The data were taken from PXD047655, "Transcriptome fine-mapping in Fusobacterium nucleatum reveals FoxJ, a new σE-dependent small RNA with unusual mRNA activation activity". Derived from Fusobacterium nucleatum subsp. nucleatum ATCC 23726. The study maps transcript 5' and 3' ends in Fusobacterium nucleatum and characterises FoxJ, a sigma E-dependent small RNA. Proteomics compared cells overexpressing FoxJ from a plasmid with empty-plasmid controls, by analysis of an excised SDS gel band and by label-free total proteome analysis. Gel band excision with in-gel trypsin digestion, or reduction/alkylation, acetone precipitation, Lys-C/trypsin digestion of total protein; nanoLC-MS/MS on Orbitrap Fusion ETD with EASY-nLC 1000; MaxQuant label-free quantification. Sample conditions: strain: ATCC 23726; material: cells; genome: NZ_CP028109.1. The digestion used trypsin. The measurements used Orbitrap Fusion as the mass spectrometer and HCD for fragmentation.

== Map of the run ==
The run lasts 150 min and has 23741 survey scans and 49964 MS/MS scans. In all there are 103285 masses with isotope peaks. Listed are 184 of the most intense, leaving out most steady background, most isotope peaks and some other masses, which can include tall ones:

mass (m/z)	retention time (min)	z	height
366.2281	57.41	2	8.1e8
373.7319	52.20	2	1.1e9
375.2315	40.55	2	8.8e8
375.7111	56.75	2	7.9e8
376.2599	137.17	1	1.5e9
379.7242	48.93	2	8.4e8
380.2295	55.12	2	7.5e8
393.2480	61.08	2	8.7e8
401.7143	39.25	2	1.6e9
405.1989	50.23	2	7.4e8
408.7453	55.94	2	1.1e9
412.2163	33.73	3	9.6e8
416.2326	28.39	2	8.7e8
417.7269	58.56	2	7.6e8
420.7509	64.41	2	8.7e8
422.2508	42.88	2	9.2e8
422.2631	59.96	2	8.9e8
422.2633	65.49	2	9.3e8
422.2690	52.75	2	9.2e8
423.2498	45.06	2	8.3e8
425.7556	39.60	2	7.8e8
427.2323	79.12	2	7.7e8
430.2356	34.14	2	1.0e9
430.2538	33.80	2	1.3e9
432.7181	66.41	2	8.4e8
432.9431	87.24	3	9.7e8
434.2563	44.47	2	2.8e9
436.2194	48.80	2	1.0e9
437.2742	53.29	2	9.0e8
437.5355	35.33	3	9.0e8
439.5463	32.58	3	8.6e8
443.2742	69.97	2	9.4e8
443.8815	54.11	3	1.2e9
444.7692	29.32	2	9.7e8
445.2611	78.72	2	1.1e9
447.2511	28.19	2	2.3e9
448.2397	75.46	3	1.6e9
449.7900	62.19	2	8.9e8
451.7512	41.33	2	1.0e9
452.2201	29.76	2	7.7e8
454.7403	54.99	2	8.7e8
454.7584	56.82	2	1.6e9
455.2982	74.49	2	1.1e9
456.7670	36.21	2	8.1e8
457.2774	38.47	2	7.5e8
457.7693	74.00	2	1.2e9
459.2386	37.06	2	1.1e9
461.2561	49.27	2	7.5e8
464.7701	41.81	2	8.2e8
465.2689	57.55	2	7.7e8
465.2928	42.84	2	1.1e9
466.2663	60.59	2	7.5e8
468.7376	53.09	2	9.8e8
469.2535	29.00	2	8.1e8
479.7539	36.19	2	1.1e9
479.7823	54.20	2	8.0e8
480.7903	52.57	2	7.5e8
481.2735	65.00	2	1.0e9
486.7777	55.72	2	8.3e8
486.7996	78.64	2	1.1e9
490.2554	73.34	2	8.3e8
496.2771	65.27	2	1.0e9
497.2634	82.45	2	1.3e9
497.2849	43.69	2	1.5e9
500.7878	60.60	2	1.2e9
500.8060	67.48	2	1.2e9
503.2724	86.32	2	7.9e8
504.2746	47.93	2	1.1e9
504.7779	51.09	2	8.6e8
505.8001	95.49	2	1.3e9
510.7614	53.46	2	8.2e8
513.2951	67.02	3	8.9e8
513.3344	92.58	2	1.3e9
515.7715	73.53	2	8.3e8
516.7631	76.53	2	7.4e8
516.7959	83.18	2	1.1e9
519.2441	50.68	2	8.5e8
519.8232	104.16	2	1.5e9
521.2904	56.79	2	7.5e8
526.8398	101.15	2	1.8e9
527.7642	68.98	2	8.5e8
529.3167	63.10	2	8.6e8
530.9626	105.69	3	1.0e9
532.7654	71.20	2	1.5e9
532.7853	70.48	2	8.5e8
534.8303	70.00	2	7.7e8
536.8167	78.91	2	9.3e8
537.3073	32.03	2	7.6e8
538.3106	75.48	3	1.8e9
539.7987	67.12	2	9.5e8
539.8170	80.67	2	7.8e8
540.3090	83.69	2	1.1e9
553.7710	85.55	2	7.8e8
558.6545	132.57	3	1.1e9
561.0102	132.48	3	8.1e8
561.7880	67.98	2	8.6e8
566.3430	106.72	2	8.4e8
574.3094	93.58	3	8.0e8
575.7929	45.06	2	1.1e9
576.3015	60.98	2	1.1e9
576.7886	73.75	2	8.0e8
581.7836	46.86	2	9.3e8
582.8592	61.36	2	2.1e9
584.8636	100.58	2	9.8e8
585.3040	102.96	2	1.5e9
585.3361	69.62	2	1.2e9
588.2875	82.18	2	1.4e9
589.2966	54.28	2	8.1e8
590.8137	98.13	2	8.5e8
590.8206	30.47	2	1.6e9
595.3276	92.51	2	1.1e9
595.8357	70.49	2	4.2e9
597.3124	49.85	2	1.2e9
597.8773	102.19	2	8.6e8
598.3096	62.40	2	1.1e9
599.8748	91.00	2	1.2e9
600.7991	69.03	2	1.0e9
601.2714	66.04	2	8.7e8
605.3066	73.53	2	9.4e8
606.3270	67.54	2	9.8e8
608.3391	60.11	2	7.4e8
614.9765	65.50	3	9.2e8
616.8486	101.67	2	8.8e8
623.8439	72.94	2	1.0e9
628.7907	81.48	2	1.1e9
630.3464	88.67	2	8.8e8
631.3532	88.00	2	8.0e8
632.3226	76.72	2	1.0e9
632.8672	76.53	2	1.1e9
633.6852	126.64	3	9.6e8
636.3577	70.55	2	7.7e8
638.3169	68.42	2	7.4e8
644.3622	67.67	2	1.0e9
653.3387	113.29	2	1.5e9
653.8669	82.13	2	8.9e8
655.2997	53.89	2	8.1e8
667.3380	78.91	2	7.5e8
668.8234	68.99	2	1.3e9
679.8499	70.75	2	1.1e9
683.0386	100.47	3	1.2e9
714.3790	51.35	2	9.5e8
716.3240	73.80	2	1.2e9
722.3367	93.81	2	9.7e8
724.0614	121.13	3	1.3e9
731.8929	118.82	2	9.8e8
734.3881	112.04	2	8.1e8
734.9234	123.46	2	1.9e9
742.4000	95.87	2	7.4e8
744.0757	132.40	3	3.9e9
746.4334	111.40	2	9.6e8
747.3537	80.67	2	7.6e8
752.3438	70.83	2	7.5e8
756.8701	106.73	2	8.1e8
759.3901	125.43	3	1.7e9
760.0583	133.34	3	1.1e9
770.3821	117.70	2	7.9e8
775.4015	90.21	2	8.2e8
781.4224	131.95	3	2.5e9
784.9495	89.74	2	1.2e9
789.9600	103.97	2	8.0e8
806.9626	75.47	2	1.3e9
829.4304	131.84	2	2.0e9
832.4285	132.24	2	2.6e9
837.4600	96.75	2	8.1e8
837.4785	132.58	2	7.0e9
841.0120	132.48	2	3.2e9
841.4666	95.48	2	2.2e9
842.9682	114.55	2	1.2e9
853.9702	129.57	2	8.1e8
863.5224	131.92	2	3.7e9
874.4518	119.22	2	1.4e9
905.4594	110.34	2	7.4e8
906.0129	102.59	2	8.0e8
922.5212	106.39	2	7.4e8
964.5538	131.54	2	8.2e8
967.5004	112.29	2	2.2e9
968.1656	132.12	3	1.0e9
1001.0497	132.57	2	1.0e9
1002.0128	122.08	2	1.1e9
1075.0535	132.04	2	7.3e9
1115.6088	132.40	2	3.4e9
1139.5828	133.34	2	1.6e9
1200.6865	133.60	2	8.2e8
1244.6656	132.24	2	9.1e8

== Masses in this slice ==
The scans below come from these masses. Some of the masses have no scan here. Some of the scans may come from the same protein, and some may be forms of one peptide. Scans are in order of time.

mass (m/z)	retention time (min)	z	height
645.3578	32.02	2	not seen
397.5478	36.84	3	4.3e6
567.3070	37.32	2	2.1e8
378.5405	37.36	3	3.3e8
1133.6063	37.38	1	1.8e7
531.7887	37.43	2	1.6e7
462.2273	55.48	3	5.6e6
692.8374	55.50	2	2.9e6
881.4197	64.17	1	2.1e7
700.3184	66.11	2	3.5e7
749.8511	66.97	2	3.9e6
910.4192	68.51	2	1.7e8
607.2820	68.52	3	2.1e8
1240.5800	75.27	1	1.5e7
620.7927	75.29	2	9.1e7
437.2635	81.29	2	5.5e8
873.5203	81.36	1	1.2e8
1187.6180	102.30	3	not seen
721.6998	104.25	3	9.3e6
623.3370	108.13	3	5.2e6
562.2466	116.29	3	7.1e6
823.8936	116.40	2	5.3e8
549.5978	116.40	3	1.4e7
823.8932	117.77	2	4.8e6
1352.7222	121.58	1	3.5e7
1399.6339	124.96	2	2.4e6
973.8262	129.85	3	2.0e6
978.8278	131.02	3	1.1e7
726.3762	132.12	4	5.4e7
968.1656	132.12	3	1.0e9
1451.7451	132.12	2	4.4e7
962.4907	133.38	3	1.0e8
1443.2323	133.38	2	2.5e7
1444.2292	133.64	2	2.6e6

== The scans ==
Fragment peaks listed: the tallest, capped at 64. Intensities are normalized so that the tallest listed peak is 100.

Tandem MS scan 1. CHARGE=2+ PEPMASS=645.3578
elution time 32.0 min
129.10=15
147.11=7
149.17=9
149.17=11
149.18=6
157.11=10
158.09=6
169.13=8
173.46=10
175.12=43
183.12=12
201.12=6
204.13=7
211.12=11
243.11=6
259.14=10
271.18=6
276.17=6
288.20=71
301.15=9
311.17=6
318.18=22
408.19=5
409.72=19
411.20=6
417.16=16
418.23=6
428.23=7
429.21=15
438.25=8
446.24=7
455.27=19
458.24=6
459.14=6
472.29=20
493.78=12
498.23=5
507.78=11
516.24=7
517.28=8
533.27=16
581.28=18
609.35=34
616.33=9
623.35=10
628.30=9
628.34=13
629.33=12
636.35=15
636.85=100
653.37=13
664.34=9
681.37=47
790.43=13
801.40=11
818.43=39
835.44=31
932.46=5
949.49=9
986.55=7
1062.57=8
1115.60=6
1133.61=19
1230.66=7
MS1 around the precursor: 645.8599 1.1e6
Marked peaks:
175.12,y1 +R
276.17,y2 +T
472.29,y4 +PV
609.35,y5 +H
835.44,y7 +PE
418.23,y7 2+
949.49,y8 +N
1062.57,y9 +L
1133.61,y10 +A
681.37,b6
818.43,b7 +H
409.72,b7 2+
458.24,b8 2+ +P
507.78,b9 2+ +V
1115.60,b10 +T
157.11,y1-H2O
158.09,y1-NH3
259.14,y2-NH3
932.46,y8-NH3
211.12,b2-NH3
438.25,b4-NH3
664.34,b6-NH3
801.40,b7-NH3
653.37,a6
790.43,a7
636.35,parent-H2O 2+
636.85,parent-NH3 2+
201.12,internal VT
Interpretation: RALNPEHPVTR
Est. probability: 99%

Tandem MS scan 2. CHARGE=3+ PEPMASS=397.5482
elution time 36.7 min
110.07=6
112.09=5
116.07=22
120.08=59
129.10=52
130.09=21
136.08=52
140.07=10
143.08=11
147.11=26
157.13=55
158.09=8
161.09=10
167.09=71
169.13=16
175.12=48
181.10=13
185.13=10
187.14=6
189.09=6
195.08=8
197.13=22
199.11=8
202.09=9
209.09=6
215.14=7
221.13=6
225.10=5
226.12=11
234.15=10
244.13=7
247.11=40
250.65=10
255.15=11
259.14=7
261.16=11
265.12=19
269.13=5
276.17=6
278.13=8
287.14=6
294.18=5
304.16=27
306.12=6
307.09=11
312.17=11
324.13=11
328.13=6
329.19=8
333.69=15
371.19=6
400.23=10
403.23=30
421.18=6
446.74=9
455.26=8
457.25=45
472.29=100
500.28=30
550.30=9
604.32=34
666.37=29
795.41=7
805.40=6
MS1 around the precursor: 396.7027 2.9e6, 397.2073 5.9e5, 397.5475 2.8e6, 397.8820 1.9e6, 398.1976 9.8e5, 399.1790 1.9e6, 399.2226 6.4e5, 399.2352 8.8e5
Against scan 1, this peptide measures about 99.08 Da lighter. Shared peaks include scan 1's y1, y2 and y4.
Marked peaks:
175.12,y1 +R
276.17,y2 +T
472.29,y4 +PV
666.37,y5 +H(+57.02)
333.69,y5 2+
795.41,y6 +E
446.74,y7 2+ +P
185.13,b2 +AL
158.09,y1-NH3
259.14,y2-NH3
455.26,y4-NH3
157.13,a2
421.18,internal PEH(+57.02)
110.07,Imm-H
112.09,Imm-R-NH3
Interpretation: ALNPEH(+57.02)PVTR
Est. probability: 90%

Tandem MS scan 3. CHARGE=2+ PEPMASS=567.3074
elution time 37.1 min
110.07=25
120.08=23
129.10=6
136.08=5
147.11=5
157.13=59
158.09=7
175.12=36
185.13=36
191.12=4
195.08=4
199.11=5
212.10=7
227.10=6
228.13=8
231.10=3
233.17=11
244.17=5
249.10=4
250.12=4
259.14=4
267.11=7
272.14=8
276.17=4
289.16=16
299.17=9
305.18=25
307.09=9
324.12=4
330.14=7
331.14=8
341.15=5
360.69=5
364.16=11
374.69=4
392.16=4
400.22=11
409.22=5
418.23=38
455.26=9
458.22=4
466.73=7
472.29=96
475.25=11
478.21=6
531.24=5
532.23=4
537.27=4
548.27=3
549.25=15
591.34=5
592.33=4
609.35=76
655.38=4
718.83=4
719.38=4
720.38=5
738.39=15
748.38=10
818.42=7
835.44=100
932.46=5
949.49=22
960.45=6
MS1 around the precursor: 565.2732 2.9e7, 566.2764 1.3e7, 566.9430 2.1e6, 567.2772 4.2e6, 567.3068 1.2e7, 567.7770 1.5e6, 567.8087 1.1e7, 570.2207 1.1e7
Against scan 2, the neutral mass is about 57.02 Da lighter. Recurring here: that scan's b2, y1, y2 and y4. Shifted by that mass, divided by the ion's charge: scan 2's y5 to 609.35, y5 2+ to 305.18, y6 to 738.39, y7 2+ to 418.23.
Marked peaks:
175.12,y1 +R
276.17,y2 +T
472.29,y4 +PV
609.35,y5 +H
305.18,y5 2+
738.39,y6 +E
835.44,y7 +P
418.23,y7 2+
949.49,y8 +N
475.25,y8 2+
185.13,b2 +AL
299.17,b3 +N
158.09,y1-NH3
259.14,y2-NH3
455.26,y4-NH3
591.34,y5-H2O
592.33,y5-NH3
720.38,y6-H2O
360.69,y6-H2O 2+
818.42,y7-NH3
409.22,y7-H2O 2+
932.46,y8-NH3
466.73,y8-NH3 2+
157.13,a2
199.11,internal PE-CO
212.10,internal NP
227.10,internal PE
228.13,internal LN
249.10,internal EH-H2O
267.11,internal EH
341.15,internal NPE
364.16,internal PEH
110.07,Imm-H
Interpretation: ALNPEHPVTR
Est. probability: 99%

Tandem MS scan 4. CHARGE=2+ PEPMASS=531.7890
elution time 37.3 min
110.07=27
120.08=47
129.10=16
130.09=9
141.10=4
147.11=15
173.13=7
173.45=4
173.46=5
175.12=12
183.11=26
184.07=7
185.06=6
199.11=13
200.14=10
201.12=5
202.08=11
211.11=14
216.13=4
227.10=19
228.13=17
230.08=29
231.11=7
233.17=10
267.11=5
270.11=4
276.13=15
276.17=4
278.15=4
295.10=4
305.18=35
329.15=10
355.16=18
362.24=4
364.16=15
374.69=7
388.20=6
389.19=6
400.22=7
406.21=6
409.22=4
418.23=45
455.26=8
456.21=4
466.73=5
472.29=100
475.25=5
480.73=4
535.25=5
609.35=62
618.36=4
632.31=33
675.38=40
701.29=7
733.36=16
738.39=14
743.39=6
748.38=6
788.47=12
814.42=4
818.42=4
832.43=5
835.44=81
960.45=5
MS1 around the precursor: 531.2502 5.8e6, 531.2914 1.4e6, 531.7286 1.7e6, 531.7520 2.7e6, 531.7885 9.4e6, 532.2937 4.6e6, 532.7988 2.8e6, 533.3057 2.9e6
Compared with scan 3, this peptide measures about 71.04 Da lighter. The peaks in common include that scan's y2, y4, y5, y5 2+, y6, y7, y7 2+ and y8 2+. Moved by the same mass: that scan's b3 to 228.13 (b2 here).
Marked peaks:
175.12,y1 +R
276.17,y2 +T
472.29,y4 +PV
609.35,y5 +H
305.18,y5 2+
738.39,y6 +E
835.44,y7 +P
418.23,y7 2+
475.25,y8 2+ +N
228.13,b2 +LN
455.26,y4-NH3
818.42,y7-NH3
409.22,y7-H2O 2+
466.73,y8-NH3 2+
211.11,b2-NH3
200.14,a2
173.13,internal VT-CO
183.11,internal VT-H2O
199.11,internal PE-CO
201.12,internal VT
227.10,internal PE
267.11,internal EH
364.16,internal PEH
110.07,Imm-H
Interpretation: LNPEHPVTR
Est. probability: 99%

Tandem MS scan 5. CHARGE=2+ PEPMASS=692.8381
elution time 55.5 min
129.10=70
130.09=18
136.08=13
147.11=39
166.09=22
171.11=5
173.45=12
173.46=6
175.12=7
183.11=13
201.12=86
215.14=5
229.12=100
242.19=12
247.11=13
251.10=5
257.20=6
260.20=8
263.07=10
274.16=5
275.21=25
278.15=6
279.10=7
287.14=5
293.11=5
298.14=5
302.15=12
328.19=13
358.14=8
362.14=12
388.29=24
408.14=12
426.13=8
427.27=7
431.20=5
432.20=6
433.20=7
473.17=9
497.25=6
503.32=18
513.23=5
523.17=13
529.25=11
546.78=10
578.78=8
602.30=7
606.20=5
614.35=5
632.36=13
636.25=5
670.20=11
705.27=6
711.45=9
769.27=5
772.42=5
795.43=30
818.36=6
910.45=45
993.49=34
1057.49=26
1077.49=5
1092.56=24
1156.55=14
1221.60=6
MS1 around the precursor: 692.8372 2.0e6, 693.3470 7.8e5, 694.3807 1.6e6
Marked peaks:
147.11,y1 +K
275.21,y2 +K
388.29,y3 +L
503.32,y4 +D
632.36,y5 +E
795.43,y6 +Y
910.45,y7 +D
1057.49,y8 +M(+15.99)
529.25,y8 2+
1156.55,y9 +V
578.78,y9 2+
229.12,b2 +VE
328.19,b3 +V
129.10,y1-H2O
130.09,y1-NH3
257.20,y2-H2O
614.35,y5-H2O
993.49,y8-CH4SO
497.25,y8-CH4SO 2+
1092.56,y9-CH4SO
546.78,y9-CH4SO 2+
1221.60,y10-CH4SO
818.36,b7-CH4SO
201.12,a2
242.19,internal LK
247.11,internal VM(+15.99)
251.10,internal DY-CO
263.07,internal M(+15.99)D
279.10,internal DY
293.11,internal YE
362.14,internal VM(+15.99)D
408.14,internal DYE
426.13,internal M(+15.99)DY
523.17,internal DYED
136.08,Imm-Y
Interpretation: VEVM(+15.99)DYEDLKK
Est. probability: 99%

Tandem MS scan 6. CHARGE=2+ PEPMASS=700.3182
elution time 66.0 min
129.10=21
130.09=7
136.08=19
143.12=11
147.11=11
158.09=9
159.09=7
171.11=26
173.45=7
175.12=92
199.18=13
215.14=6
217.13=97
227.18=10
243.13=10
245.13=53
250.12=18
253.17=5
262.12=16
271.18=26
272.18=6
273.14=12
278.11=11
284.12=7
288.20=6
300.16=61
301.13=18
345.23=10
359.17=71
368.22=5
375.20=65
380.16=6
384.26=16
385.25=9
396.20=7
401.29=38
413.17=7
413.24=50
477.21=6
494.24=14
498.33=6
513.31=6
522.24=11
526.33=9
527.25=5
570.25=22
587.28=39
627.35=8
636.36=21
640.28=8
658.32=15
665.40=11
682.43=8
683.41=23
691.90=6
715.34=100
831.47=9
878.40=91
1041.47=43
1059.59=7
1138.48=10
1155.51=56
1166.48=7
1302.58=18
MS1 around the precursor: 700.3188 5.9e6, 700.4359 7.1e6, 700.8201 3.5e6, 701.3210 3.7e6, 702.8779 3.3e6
Marked peaks:
175.12,y1 +R
375.20,y3 +AE
587.28,y5 +PD
658.32,y6 +A
715.34,y7 +G
878.40,y8 +Y
1041.47,y9 +Y
1155.51,y10 +N
1302.58,y11 +F
245.13,b2 +PF
359.17,b3 +N
522.24,b4 +Y
158.09,y1-NH3
570.25,y5-NH3
1138.48,y10-NH3
217.13,a2
494.24,a4
250.12,internal NY-CO
262.12,internal FN
278.11,internal NY
284.12,internal APD
413.17,internal PDAE
136.08,Imm-Y
Interpretation: PFNYYGAPDAER
Est. probability: 99%

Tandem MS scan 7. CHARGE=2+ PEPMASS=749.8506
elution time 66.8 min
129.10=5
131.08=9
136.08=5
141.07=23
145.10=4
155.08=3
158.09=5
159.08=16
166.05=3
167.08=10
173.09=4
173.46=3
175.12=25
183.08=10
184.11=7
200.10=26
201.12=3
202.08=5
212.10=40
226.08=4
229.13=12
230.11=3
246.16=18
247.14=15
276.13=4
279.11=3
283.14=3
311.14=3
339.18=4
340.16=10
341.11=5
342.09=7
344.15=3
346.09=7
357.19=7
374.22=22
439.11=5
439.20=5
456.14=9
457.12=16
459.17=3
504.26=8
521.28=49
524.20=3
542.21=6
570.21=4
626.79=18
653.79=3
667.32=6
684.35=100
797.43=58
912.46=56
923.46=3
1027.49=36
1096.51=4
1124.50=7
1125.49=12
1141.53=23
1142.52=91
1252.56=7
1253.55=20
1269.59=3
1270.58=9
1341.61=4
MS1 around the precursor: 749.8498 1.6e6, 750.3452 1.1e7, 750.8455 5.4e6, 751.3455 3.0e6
Marked peaks:
175.12,y1 +R
246.16,y2 +A
374.22,y3 +Q
521.28,y4 +F
684.35,y5 +Y
797.43,y6 +I
912.46,y7 +D
1027.49,y8 +D
1141.53,y9 +N
1269.59,y10 +Q
159.08,b2 +GT
230.11,b3 +A
1125.49,b10
1253.55,b11 +Q
158.09,y1-NH3
229.13,y2-NH3
357.19,y3-NH3
504.26,y4-NH3
667.32,y5-NH3
1124.50,y9-NH3
1252.56,y10-NH3
626.79,y10-NH3 2+
141.07,b2-H2O
212.10,b3-H2O
340.16,b4-H2O
131.08,a2
145.10,internal TA-CO
155.08,internal TA-H2O
173.09,internal TA
200.10,internal AQ
276.13,internal FQ
283.14,internal YF-CO
311.14,internal YF
344.15,internal DDI
439.20,internal YFQ
136.08,Imm-Y
Interpretation: GTAQNDDIYFQAR
Est. probability: 99%

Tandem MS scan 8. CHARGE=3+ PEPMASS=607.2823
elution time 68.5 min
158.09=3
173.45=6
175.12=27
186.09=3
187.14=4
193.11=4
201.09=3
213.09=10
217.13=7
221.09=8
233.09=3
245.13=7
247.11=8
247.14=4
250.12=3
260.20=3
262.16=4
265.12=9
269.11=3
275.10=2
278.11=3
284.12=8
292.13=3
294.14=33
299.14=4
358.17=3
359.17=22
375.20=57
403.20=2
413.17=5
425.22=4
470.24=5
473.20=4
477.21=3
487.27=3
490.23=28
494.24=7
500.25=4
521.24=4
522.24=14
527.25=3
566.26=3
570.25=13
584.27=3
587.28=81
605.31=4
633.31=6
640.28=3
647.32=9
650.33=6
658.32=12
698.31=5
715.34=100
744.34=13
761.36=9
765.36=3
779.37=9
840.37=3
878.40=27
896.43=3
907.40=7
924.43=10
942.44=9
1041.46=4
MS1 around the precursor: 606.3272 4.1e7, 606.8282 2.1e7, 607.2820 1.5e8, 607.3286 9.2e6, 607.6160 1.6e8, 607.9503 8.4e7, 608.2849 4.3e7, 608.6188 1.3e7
Against scan 6, this peptide measures about 420.20 Da heavier. Recurring here: scan 6's y1, y3, y5, y6, y7, y8 and y9. Moved by the same mass: scan 6's b3 to 779.37 (b6 here), b4 to 942.44 (b7 here).
Marked peaks:
175.12,y1 +R
375.20,y3 +AE
490.23,y4 +D
587.28,y5 +P
294.14,y5 2+
658.32,y6 +A
715.34,y7 +G
358.17,y7 2+
878.40,y8 +Y
1041.46,y9 +Y
521.24,y9 2+
779.37,b6
942.44,b7 +Y
158.09,y1-NH3
473.20,y4-NH3
570.25,y5-NH3
698.31,y7-NH3
275.10,b2-H2O
403.20,b3-H2O
500.25,b4-H2O
647.32,b5-H2O
761.36,b6-H2O
924.43,b7-H2O
265.12,a2
201.09,internal AE
213.09,internal PD
217.13,internal PF-CO
221.09,internal YG
245.13,internal PF
250.12,internal NY-CO
278.11,internal NY
284.12,internal APD
292.13,internal YGA
359.17,internal PFN
413.17,internal PDAE
487.27,internal KPFN
522.24,internal PFNY
Interpretation: EYKPFNYYGAPDAER
Est. probability: 99%

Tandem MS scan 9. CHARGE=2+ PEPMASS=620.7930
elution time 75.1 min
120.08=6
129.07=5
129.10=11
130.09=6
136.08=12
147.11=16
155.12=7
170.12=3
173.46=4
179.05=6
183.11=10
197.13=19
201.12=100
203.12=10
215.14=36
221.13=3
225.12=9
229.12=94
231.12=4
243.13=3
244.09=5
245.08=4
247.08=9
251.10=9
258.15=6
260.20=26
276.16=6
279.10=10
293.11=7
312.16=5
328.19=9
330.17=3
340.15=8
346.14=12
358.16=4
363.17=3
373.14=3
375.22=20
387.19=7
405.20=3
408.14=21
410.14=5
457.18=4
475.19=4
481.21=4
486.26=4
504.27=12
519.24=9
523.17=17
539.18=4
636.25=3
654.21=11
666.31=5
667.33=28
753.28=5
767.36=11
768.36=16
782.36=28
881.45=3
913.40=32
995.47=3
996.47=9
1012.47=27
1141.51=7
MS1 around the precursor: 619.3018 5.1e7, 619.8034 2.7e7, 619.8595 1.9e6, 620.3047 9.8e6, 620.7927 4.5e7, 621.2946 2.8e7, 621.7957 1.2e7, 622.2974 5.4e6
Relative to scan 5, this peptide measures about 144.09 Da lighter. Shared peaks include that scan's b2, b3 and y1. Moved by the same mass: scan 5's y8 to 913.40 (y7 here), y9 to 1012.47 (y8 here).
Marked peaks:
147.11,y1 +K
260.20,y2 +L
375.22,y3 +D
504.27,y4 +E
667.33,y5 +Y
782.36,y6 +D
913.40,y7 +M
1012.47,y8 +V
1141.51,y9 +E
229.12,b2 +VE
328.19,b3 +V
129.10,y1-H2O
130.09,y1-NH3
486.26,y4-H2O
201.12,a2
203.12,internal VM-CO
231.12,internal VM
245.08,internal ED
247.08,internal MD
251.10,internal DY-CO
279.10,internal DY
293.11,internal YE
340.15,internal EDL-H2O
346.14,internal VMD
358.16,internal EDL
408.14,internal DYE
410.14,internal MDY
475.19,internal EVMD
523.17,internal DYED
539.18,internal MDYE
136.08,Imm-Y
Interpretation: VEVMDYEDLK
Est. probability: 99%

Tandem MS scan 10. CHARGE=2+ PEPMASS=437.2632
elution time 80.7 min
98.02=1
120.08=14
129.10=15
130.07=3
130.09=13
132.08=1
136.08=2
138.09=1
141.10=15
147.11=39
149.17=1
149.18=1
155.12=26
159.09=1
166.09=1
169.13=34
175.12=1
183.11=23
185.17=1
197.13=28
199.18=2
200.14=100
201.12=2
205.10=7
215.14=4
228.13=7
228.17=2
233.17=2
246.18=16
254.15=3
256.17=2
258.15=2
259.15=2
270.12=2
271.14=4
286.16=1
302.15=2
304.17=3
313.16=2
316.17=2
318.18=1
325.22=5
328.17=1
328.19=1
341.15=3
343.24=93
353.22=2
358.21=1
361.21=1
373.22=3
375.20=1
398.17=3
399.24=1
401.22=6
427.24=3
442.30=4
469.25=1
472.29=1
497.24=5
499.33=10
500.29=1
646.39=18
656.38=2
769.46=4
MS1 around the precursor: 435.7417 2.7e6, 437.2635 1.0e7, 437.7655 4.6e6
Marked peaks:
147.11,y1 +K
246.18,y2 +V
343.24,y3 +P
442.30,y4 +V
499.33,y5 +G
646.39,y6 +F
228.13,b2 +NI
375.20,b3 +F
129.10,y1-H2O
130.09,y1-NH3
228.17,y2-H2O
325.22,y3-H2O
200.14,a2
169.13,internal VP-CO
197.13,internal VP
205.10,internal FG
254.15,internal GVP
304.17,internal FGV
318.18,internal IFG
353.22,internal GVPV
401.22,internal FGVP
120.08,Imm-F
Interpretation: NIFGVPVK
Est. probability: 99%

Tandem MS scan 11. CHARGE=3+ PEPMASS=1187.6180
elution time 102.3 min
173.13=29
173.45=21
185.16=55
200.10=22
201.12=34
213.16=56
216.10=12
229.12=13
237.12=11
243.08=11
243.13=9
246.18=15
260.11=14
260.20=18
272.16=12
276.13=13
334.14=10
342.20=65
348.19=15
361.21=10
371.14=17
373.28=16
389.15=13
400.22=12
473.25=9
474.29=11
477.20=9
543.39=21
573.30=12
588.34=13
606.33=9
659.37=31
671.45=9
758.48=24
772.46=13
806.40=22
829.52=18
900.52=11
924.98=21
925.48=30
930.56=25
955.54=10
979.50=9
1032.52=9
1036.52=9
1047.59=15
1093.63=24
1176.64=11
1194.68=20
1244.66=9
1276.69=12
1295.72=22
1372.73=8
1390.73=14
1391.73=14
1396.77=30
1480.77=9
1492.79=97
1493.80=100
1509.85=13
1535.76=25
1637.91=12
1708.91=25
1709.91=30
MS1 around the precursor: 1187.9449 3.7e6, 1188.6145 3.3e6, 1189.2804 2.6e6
Marked peaks:
260.20,y2 +LK
373.28,y3 +L
543.39,y5 +GL
671.45,y6 +Q
758.48,y7 +S
829.52,y8 +A
930.56,y9 +T
1093.63,y10 +Y
1194.68,y11 +T
1295.72,y12 +T
1396.77,y13 +T
1509.85,y14 +L
1637.91,y16 +GA
1047.59,y21 2+
1372.73,y29 2+
1480.77,y31 2+ +SE
213.16,b2 +LV
342.20,b3 +E
473.25,b4 +M
185.16,a2
200.10,internal GAA
371.14,internal EMQ-H2O
389.15,internal EMQ
400.22,internal SLQA
Interpretation: LVEMQSEGGAAGTVHGSLQAGALTTTYTASQGLLLK
Est. probability: 99%

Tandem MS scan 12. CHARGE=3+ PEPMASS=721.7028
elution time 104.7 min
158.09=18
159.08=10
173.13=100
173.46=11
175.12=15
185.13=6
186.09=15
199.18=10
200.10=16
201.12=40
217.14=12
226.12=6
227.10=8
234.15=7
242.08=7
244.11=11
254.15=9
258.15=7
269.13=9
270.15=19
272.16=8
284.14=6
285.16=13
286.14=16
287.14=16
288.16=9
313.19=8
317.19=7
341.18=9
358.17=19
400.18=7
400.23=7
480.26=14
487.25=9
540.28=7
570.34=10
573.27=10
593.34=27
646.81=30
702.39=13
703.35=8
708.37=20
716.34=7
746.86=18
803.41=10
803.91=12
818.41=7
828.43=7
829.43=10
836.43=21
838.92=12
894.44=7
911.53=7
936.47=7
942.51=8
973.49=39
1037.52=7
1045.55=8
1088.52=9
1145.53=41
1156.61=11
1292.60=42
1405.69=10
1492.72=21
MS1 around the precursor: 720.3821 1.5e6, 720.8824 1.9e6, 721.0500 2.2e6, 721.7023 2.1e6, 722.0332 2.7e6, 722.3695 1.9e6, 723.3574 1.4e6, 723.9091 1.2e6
Marked peaks:
175.12,y1 +R
317.19,y3 +AA
480.26,y4 +Y
593.34,y5 +I
708.37,y6 +D
836.43,y7 +Q
973.49,y8 +H
1088.52,y9 +D
1145.53,y10 +G
573.27,y10 2+
1292.60,y11 +F
646.81,y11 2+
1405.69,y12 +I
703.35,y12 2+
1492.72,y13 +S
746.86,y13 2+
803.41,y14 2+ +L
838.92,y15 2+ +A
201.12,b2 +SL
288.16,b3 +S
487.25,b5 +AQ
158.09,y1-NH3
894.44,y16-NH3 2+
270.15,b3-H2O
341.18,b4-H2O
540.28,b6-H2O
173.13,a2
159.08,internal SA
185.13,internal AL
200.10,internal AQ
254.15,internal LSA-H2O
269.13,internal SAQ-H2O
272.16,internal LSA
287.14,internal SAQ
313.19,internal QAL
358.17,internal SAQA
803.91,y14 2+ iso1
Interpretation: SLSAQALSIFGDHQDIYAAR
Est. probability: 99%

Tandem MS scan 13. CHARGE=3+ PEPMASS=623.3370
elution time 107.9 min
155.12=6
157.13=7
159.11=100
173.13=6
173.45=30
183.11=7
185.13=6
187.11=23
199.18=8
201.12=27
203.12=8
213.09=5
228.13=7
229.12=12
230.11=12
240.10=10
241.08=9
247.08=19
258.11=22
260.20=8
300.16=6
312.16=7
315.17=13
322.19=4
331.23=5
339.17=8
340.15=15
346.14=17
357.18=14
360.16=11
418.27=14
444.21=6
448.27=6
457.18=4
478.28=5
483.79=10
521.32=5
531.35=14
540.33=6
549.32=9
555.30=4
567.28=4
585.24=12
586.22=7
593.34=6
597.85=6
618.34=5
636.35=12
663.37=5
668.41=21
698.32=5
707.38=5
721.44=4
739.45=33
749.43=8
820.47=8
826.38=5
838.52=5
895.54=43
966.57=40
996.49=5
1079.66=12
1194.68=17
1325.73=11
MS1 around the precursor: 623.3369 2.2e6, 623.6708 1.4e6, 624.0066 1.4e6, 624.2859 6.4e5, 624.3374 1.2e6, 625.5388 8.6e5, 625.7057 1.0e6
Marked peaks:
260.20,y2 +LK
331.23,y3 +A
418.27,y4 +S
531.35,y5 +L
668.41,y6 +H
739.45,y7 +A
838.52,y8 +V
895.54,y9 +G
448.27,y9 2+
966.57,y10 +A
483.79,y10 2+
1079.66,y11 +L
540.33,y11 2+
1194.68,y12 +D
597.85,y12 2+
1325.73,y13 +M
663.37,y13 2+
187.11,b2 +SV
315.17,b3 +Q
444.21,b4 +E
201.12,y4-NH3 2+
721.44,y7-H2O
159.11,a2
157.13,internal LA-CO
185.13,internal LA
228.13,internal VQ
229.12,internal EV
230.11,internal QE-CO
240.10,internal QE-H2O
247.08,internal MD
258.11,internal QE
300.16,internal DLA
322.19,internal AHL
339.17,internal VQE-H2O
346.14,internal VMD
357.18,internal VQE
360.16,internal EVM
Interpretation: SVQEVMDLAGVAHLSALK
Est. probability: 99%

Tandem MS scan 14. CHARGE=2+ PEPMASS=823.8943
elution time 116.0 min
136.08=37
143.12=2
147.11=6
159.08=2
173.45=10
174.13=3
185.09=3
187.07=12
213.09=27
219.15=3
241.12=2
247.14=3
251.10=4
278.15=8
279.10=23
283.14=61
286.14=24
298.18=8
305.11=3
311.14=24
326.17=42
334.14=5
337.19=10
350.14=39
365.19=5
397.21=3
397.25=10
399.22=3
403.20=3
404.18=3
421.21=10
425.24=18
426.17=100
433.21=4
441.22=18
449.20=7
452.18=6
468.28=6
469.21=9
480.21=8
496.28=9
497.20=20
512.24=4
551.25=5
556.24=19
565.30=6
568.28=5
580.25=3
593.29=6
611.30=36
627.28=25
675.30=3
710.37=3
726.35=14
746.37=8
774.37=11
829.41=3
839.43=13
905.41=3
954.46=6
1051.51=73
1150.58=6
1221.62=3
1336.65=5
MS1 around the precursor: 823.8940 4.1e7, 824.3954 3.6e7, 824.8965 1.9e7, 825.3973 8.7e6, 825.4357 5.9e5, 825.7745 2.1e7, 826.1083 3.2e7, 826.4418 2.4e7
Marked peaks:
147.11,y1 +K
278.15,y2 +M
441.22,y3 +Y
556.24,y4 +D
627.28,y5 +A
726.35,y6 +V
839.43,y7 +I
954.46,y8 +D
1051.51,y9 +P
1150.58,y10 +V
1221.62,y11 +A
1336.65,y12 +D
311.14,b2 +FY
426.17,b3 +D
497.20,b4 +A
283.14,a2
469.21,a4
159.08,internal DA-CO
185.09,internal PD-CO
187.07,internal DA
213.09,internal PD
251.10,internal YD-CO
279.10,internal YD
286.14,internal DAV
326.17,internal PDI
350.14,internal YDA
399.22,internal DIVA
425.24,internal VPDI
449.20,internal YDAV
496.28,internal PDIVA
611.30,internal PDIVAD
136.08,Imm-Y
Interpretation: FYDAVPDIVADYMK
Est. probability: 99%

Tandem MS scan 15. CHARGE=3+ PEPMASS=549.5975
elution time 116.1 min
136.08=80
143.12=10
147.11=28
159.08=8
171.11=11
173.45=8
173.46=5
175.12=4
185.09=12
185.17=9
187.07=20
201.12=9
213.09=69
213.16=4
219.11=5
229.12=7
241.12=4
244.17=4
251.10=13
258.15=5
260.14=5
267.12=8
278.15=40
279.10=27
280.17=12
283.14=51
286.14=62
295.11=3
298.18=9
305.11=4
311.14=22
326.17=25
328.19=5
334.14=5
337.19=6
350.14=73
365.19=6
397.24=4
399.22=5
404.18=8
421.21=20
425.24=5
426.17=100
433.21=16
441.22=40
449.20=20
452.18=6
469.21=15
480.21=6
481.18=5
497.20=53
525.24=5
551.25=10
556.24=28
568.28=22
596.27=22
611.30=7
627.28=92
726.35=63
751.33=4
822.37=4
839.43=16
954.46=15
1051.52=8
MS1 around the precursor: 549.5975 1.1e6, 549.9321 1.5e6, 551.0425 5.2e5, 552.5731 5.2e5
Same neutral mass as scan 14, in a different charge state and at about the same time. Recurring here: that scan's y2, y3, y4, y5, y6, y7, y8 and y9.
Marked peaks:
147.11,y1 +K
278.15,y2 +M
441.22,y3 +Y
556.24,y4 +D
627.28,y5 +A
726.35,y6 +V
839.43,y7 +I
954.46,y8 +D
1051.52,y9 +P
311.14,b2 +FY
426.17,b3 +D
497.20,b4 +A
596.27,b5 +V
260.14,y2-H2O
283.14,a2
469.21,a4
568.28,a5
143.12,internal AV-CO
159.08,internal DA-CO
171.11,internal AV
185.09,internal PD-CO
185.17,internal IV-CO
187.07,internal DA
201.12,internal DI-CO
213.09,internal PD
213.16,internal IV
229.12,internal DI
251.10,internal YD-CO
267.12,internal YM-CO
279.10,internal YD
286.14,internal DAV
295.11,internal YM
326.17,internal PDI
328.19,internal DIV
350.14,internal YDA
399.22,internal DIVA
425.24,internal VPDI
449.20,internal YDAV
481.18,internal ADYM
611.30,internal PDIVAD
136.08,Imm-Y
Interpretation: FYDAVPDIVADYMK
Est. probability: 99%

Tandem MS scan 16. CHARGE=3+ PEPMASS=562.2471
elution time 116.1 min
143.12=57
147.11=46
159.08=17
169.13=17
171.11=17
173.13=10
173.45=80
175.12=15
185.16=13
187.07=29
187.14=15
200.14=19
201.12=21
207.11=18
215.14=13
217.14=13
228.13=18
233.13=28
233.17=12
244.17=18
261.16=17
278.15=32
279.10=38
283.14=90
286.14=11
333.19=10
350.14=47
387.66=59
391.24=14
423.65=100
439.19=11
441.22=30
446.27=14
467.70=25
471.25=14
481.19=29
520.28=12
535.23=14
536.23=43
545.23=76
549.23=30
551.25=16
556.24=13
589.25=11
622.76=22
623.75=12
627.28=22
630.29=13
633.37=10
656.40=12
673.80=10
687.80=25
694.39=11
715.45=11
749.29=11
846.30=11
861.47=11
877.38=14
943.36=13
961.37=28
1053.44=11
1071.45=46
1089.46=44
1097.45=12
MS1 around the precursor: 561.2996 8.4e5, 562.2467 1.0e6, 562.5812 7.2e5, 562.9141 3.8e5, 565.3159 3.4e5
Relative to scan 14, the neutral mass is about 37.95 Da heavier. Recurring here: that scan's y1, y2, y3, y4 and y5. Moved by the same mass: that scan's y9 to 1089.46.
Marked peaks:
147.11,y1 +K
278.15,y2 +M
441.22,y3 +Y
556.24,y4 +D
627.28,y5 +A
1089.46,y9
545.23,y9 2+
630.29,y11 2+ +AV
687.80,y12 2+ +D
846.30,b7
1071.45,y9-H2O
536.23,y9-H2O 2+
283.14,a2
286.14,internal DAV
350.14,internal YDA
Interpretation: FYDAVPDIVADYMK, carrying a calcium ion in place of two protons (+37.947 Da) at an undetermined site
Est. probability: 90%

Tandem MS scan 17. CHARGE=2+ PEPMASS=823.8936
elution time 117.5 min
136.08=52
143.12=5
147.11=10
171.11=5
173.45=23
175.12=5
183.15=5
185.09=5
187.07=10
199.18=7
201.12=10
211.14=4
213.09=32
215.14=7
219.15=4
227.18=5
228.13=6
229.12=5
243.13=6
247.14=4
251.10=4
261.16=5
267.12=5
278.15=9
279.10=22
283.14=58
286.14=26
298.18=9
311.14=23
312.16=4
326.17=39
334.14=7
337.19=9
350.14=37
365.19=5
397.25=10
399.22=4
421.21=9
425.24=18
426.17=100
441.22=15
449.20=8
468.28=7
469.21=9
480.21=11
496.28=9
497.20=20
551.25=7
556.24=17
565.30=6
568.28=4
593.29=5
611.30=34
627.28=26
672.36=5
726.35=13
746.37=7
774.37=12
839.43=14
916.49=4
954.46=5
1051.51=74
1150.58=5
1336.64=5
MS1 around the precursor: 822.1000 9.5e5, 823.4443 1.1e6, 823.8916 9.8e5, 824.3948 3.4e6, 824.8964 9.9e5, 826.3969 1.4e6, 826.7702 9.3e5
Same precursor as scan 14, but 2 min later. The peaks in common include that scan's y4, y5, y6, y7, y8, y9, y10 and y12.
Marked peaks:
147.11,y1 +K
278.15,y2 +M
441.22,y3 +Y
556.24,y4 +D
627.28,y5 +A
726.35,y6 +V
839.43,y7 +I
954.46,y8 +D
1051.51,y9 +P
1150.58,y10 +V
1336.64,y12 +DA
311.14,b2 +FY
426.17,b3 +D
497.20,b4 +A
283.14,a2
469.21,a4
143.12,internal AV-CO
171.11,internal AV
185.09,internal PD-CO
187.07,internal DA
201.12,internal DI-CO
213.09,internal PD
229.12,internal DI
251.10,internal YD-CO
279.10,internal YD
286.14,internal DAV
312.16,internal VPD
326.17,internal PDI
350.14,internal YDA
399.22,internal DIVA
425.24,internal VPDI
449.20,internal YDAV
496.28,internal PDIVA
611.30,internal PDIVAD
136.08,Imm-Y
Interpretation: FYDAVPDIVADYMK
Est. probability: 99%

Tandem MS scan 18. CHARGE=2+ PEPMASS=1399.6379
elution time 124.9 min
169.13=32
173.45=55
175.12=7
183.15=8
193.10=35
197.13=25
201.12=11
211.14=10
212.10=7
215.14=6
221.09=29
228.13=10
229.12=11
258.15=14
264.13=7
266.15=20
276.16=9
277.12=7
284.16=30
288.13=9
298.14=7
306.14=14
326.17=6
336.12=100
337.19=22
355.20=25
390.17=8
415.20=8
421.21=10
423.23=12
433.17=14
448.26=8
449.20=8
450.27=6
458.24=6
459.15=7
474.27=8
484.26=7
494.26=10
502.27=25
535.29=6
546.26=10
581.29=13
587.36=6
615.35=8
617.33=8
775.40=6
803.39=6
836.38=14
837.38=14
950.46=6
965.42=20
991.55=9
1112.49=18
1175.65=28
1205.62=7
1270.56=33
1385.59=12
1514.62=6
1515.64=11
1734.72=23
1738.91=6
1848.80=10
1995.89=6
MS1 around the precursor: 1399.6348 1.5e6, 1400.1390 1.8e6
Marked peaks:
276.16,y2 +EK
423.23,y3 +F
494.26,y4 +A
1995.89,y18
221.09,b2 +GY
336.12,b3 +D
449.20,b4 +L
546.26,b5 +P
803.39,b8 +VSA
950.46,b9 +F
258.15,y2-H2O
193.10,a2
421.21,a4
775.40,a8
266.15,internal PVS-H2O
284.16,internal PVS
288.13,internal SAF-H2O
306.14,internal SAF
326.17,internal DLP
355.20,internal PVSA
502.27,internal PVSAF
615.35,internal PVSAFL
Interpretation: GYDLPVSAFLGYEDGTFENGTAAFEK
Est. probability: 90%

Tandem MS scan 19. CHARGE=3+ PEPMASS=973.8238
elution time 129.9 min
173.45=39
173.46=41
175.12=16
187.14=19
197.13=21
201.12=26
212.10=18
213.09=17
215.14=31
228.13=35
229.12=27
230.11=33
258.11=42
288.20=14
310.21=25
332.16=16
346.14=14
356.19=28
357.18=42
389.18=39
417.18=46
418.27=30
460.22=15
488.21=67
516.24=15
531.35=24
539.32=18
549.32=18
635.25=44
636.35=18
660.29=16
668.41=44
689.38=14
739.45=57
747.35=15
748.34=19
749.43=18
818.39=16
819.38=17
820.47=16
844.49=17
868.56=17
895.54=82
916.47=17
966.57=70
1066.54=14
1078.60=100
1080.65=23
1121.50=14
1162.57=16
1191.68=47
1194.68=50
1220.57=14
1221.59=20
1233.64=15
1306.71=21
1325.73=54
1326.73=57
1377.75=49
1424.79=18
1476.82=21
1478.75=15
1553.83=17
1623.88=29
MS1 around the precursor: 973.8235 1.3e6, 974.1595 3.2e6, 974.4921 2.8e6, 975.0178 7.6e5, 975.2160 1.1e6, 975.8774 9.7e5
Marked peaks:
418.27,y4
531.35,y5 +L
668.41,y6 +H
739.45,y7 +A
895.54,y9 +GV
966.57,y10 +A
1194.68,y12 +DL
1325.73,y13 +M
1424.79,y14 +V
1553.83,y15 +E
230.11,b2 +QT
201.12,y4-NH3 2+
212.10,b2-H2O
213.09,b2-NH3
417.18,b4-NH3
488.21,b5-NH3
635.25,b6-NH3
747.35,b7-H2O
748.34,b7-NH3
818.39,b8-H2O
1121.50,b11-NH3
1220.57,b12-NH3
228.13,internal VQ
229.12,internal EV
258.11,internal QE
332.16,internal AM(+15.99)L
346.14,internal VMD
357.18,internal VQE
1326.73,y13 iso1
Interpretation: QTGFAM(+15.99)LATNSVQEVMDLAGVAHLSALK as its M+1 isotope
Est. probability: 90%

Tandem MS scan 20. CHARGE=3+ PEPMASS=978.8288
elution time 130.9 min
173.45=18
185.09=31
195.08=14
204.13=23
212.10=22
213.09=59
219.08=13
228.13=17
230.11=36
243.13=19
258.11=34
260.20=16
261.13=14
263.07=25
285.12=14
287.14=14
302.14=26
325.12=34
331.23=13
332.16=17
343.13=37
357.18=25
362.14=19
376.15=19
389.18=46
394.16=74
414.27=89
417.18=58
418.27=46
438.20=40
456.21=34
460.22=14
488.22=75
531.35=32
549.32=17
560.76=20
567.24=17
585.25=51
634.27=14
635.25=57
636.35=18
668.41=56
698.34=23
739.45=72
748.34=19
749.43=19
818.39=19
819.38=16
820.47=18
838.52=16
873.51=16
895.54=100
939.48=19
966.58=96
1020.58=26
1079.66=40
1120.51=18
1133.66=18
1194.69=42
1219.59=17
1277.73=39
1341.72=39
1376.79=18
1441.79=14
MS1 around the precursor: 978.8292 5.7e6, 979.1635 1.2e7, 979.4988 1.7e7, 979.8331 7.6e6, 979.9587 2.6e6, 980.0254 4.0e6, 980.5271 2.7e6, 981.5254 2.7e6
Against scan 13, this peptide measures about 1066.48 Da heavier. Recurring here: that scan's y5, y6, y7, y8, y9, y10, y11 and y12.
Marked peaks:
260.20,y2 +LK
331.23,y3 +A
418.27,y4 +S
531.35,y5 +L
668.41,y6 +H
739.45,y7 +A
838.52,y8 +V
895.54,y9 +G
966.58,y10 +A
1079.66,y11 +L
1194.69,y12 +D
1341.72,y13 +M(+15.99)
230.11,b2 +QT
287.14,b3 +G
1277.73,y13-CH4SO
1376.79,y14-CH4SO
212.10,b2-H2O
213.09,b2-NH3
417.18,b4-NH3
488.22,b5-NH3
634.27,b6-H2O
635.25,b6-NH3
748.34,b7-NH3
818.39,b8-H2O
1120.51,b11-H2O
1219.59,b12-H2O
219.08,internal AM(+15.99)
228.13,internal VQ
258.11,internal QE
261.13,internal M(+15.99)L
263.07,internal M(+15.99)D
332.16,internal AM(+15.99)L
357.18,internal VQE
362.14,internal VM(+15.99)D
376.15,internal EVM(+15.99)
Interpretation: QTGFAM(+15.99)LATNSVQEVM(+15.99)DLAGVAHLSALK
Est. probability: 99%

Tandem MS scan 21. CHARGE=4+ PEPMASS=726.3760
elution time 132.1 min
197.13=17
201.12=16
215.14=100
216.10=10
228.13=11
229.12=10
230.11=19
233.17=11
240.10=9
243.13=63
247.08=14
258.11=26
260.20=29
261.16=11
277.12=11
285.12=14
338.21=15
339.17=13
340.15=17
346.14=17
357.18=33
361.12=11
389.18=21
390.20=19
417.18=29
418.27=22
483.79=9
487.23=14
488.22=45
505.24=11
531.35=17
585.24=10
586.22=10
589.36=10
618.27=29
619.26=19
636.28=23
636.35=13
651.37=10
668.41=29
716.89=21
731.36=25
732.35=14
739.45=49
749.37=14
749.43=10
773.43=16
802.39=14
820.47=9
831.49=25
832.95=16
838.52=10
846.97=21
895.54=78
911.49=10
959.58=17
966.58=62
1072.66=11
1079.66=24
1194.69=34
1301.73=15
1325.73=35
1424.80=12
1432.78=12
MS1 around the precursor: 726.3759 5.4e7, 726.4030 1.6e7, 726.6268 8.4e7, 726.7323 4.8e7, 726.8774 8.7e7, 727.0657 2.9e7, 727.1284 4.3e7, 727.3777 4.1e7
Against scan 20, this peptide measures about 31.99 Da lighter. Shared peaks include that scan's y5, y6, y7, y8, y9, y10, y11 and y12.
Marked peaks:
260.20,y2 +LK
418.27,y4 +SA
531.35,y5 +L
668.41,y6 +H
739.45,y7 +A
838.52,y8 +V
895.54,y9 +G
966.58,y10 +A
483.79,y10 2+
1079.66,y11 +L
1194.69,y12 +D
1325.73,y13 +M
1424.80,y14 +V
230.11,b2 +QT
505.24,b5 +GFA
636.28,b6 +M
749.37,b7 +L
201.12,y4-NH3 2+
832.95,y16-NH3 2+
417.18,b4-NH3
487.23,b5-H2O
488.22,b5-NH3
618.27,b6-H2O
731.36,b7-H2O
802.39,b8-H2O
216.10,internal TN
228.13,internal VQ
229.12,internal EV
240.10,internal QE-H2O
247.08,internal MD
258.11,internal QE
339.17,internal VQE-H2O
346.14,internal VMD
357.18,internal VQE
Interpretation: QTGFAMLATNSVQEVMDLAGVAHLSALK
Est. probability: 99%

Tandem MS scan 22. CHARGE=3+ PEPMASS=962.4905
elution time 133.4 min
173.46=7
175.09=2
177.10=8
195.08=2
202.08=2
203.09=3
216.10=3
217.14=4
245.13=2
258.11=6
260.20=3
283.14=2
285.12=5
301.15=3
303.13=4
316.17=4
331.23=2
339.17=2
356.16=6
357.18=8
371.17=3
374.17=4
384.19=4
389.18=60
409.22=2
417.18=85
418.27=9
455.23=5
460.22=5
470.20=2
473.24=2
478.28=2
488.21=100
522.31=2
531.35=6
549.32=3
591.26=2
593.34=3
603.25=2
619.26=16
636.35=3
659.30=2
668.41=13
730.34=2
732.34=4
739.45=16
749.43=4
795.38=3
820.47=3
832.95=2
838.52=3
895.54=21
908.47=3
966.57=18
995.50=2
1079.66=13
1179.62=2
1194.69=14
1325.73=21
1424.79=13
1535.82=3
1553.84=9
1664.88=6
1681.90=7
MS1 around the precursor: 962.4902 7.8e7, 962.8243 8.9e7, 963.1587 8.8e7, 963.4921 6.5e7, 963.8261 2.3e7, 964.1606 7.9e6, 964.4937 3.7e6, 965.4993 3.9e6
Against scan 21, this peptide measures about 17.03 Da lighter. Recurring here: that scan's y7, y8, y9, y10, y11, y12, y13 and y14. Moved by the same mass: that scan's b5 to 488.21, b6 to 619.26, b7 to 732.34.
Marked peaks:
260.20,y2 +LK
331.23,y3 +A
418.27,y4 +S
531.35,y5 +L
668.41,y6 +H
739.45,y7 +A
838.52,y8 +V
895.54,y9 +G
966.57,y10 +A
1079.66,y11 +L
1194.69,y12 +D
1325.73,y13 +M
1424.79,y14 +V
1553.84,y15 +E
1681.90,y16 +Q
417.18,b4
488.21,b5 +A
619.26,b6 +M
732.34,b7 +L
1535.82,y15-H2O
1664.88,y16-NH3
832.95,y16-NH3 2+
195.08,b2-H2O
470.20,b5-H2O
389.18,a4
460.22,a5
591.26,a6
175.09,internal AM-CO
202.08,internal NS
203.09,internal AM
216.10,internal TN
217.14,internal ML-CO
245.13,internal ML
258.11,internal QE
283.14,internal NSV-H2O
285.12,internal TNS-H2O
301.15,internal NSV
303.13,internal TNS
316.17,internal AML
339.17,internal VQE-H2O
357.18,internal VQE
374.17,internal ATNS
409.22,internal AHLS
Interpretation: (-17.03)-QTGFAMLATNSVQEVMDLAGVAHLSALK
Est. probability: 99%

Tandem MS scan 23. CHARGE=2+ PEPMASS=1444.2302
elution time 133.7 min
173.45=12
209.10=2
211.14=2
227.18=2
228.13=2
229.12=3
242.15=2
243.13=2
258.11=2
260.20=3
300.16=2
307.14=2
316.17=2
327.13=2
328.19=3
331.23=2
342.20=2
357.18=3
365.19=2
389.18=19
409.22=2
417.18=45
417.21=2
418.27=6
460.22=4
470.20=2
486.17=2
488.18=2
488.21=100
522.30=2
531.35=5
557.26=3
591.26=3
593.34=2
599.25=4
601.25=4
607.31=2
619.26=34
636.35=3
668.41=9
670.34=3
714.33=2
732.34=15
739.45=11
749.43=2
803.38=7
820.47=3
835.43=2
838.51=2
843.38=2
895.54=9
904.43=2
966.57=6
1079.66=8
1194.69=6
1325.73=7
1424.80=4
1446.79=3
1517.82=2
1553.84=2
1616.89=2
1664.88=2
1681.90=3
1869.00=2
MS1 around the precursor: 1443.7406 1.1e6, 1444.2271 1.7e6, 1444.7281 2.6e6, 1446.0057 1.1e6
Marked peaks:
260.20,y2 +LK
331.23,y3 +A
418.27,y4 +S
531.35,y5 +L
668.41,y6 +H
739.45,y7 +A
838.51,y8 +V
895.54,y9 +G
417.18,b4
488.21,b5 +A
619.26,b6 +M
732.34,b7 +L
803.38,b8 +A
904.43,b9 +T
470.20,b5-H2O
601.25,b6-H2O
714.33,b7-H2O
389.18,a4
460.22,a5
591.26,a6
209.10,internal AH
228.13,internal VQ
229.12,internal EV
258.11,internal QE
316.17,internal AML
357.18,internal VQE
365.19,internal GVAH
409.22,internal AHLS
Interpretation: (-17.03)-QTGFAMLATNSVQEVM(+15.99)DLGGVAHLSALK
Est. probability: 90%

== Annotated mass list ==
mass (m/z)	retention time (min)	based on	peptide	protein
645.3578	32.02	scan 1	RALNPEHPVTR	nifJ
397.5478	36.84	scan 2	ALNPEH(+57.02)PVTR	nifJ
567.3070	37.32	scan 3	ALNPEHPVTR	nifJ
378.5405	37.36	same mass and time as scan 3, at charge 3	ALNPEHPVTR	nifJ
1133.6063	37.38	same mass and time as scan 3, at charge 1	ALNPEHPVTR	nifJ
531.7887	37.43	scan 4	LNPEHPVTR	nifJ
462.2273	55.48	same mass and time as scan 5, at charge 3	VEVM(+15.99)DYEDLKK	nifJ
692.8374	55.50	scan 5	VEVM(+15.99)DYEDLKK	nifJ
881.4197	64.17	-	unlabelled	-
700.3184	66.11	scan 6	PFNYYGAPDAER	nifJ
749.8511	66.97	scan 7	GTAQNDDIYFQAR	nifJ
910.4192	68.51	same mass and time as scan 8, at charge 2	EYKPFNYYGAPDAER	nifJ
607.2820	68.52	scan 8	EYKPFNYYGAPDAER	nifJ
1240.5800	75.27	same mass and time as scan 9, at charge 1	VEVMDYEDLK	nifJ
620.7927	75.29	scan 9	VEVMDYEDLK	nifJ
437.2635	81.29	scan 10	NIFGVPVK	nifJ
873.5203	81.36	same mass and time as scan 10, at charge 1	NIFGVPVK	nifJ
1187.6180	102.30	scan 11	LVEMQSEGGAAGTVHGSLQAGALTTTYTASQGLLLK	nifJ
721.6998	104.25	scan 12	SLSAQALSIFGDHQDIYAAR	nifJ
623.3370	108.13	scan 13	SVQEVMDLAGVAHLSALK	nifJ
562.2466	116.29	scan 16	FYDAVPDIVADYMK + a calcium ion in place of two protons (+37.947 Da) (site open)	nifJ
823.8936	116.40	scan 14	FYDAVPDIVADYMK	nifJ
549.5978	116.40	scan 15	FYDAVPDIVADYMK	nifJ
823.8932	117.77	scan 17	FYDAVPDIVADYMK	nifJ
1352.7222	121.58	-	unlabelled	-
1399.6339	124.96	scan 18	GYDLPVSAFLGYEDGTFENGTAAFEK	a variant or close relative of nifJ
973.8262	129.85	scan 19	QTGFAM(+15.99)LATNSVQEVMDLAGVAHLSALK as its M+1 isotope	nifJ
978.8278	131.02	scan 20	QTGFAM(+15.99)LATNSVQEVM(+15.99)DLAGVAHLSALK	nifJ
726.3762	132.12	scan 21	QTGFAMLATNSVQEVMDLAGVAHLSALK	nifJ
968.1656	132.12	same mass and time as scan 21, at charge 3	QTGFAMLATNSVQEVMDLAGVAHLSALK	nifJ
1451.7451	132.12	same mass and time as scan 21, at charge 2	QTGFAMLATNSVQEVMDLAGVAHLSALK	nifJ
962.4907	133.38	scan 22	(-17.03)-QTGFAMLATNSVQEVMDLAGVAHLSALK	nifJ
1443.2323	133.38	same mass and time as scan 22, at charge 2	(-17.03)-QTGFAMLATNSVQEVMDLAGVAHLSALK	nifJ
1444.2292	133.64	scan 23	(-17.03)-QTGFAMLATNSVQEVM(+15.99)DLGGVAHLSALK	a variant or close relative of nifJ

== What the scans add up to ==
- Scans 1, 2, 3, 4, 5, 6, 7, 8, 9, 10, 11, 12, 13, 14, 15, 16, 17, 18, 19, 20, 21, 22 and 23: 16 peptides of Pyruvate synthase (nifJ, D5RD18) or of its close relatives.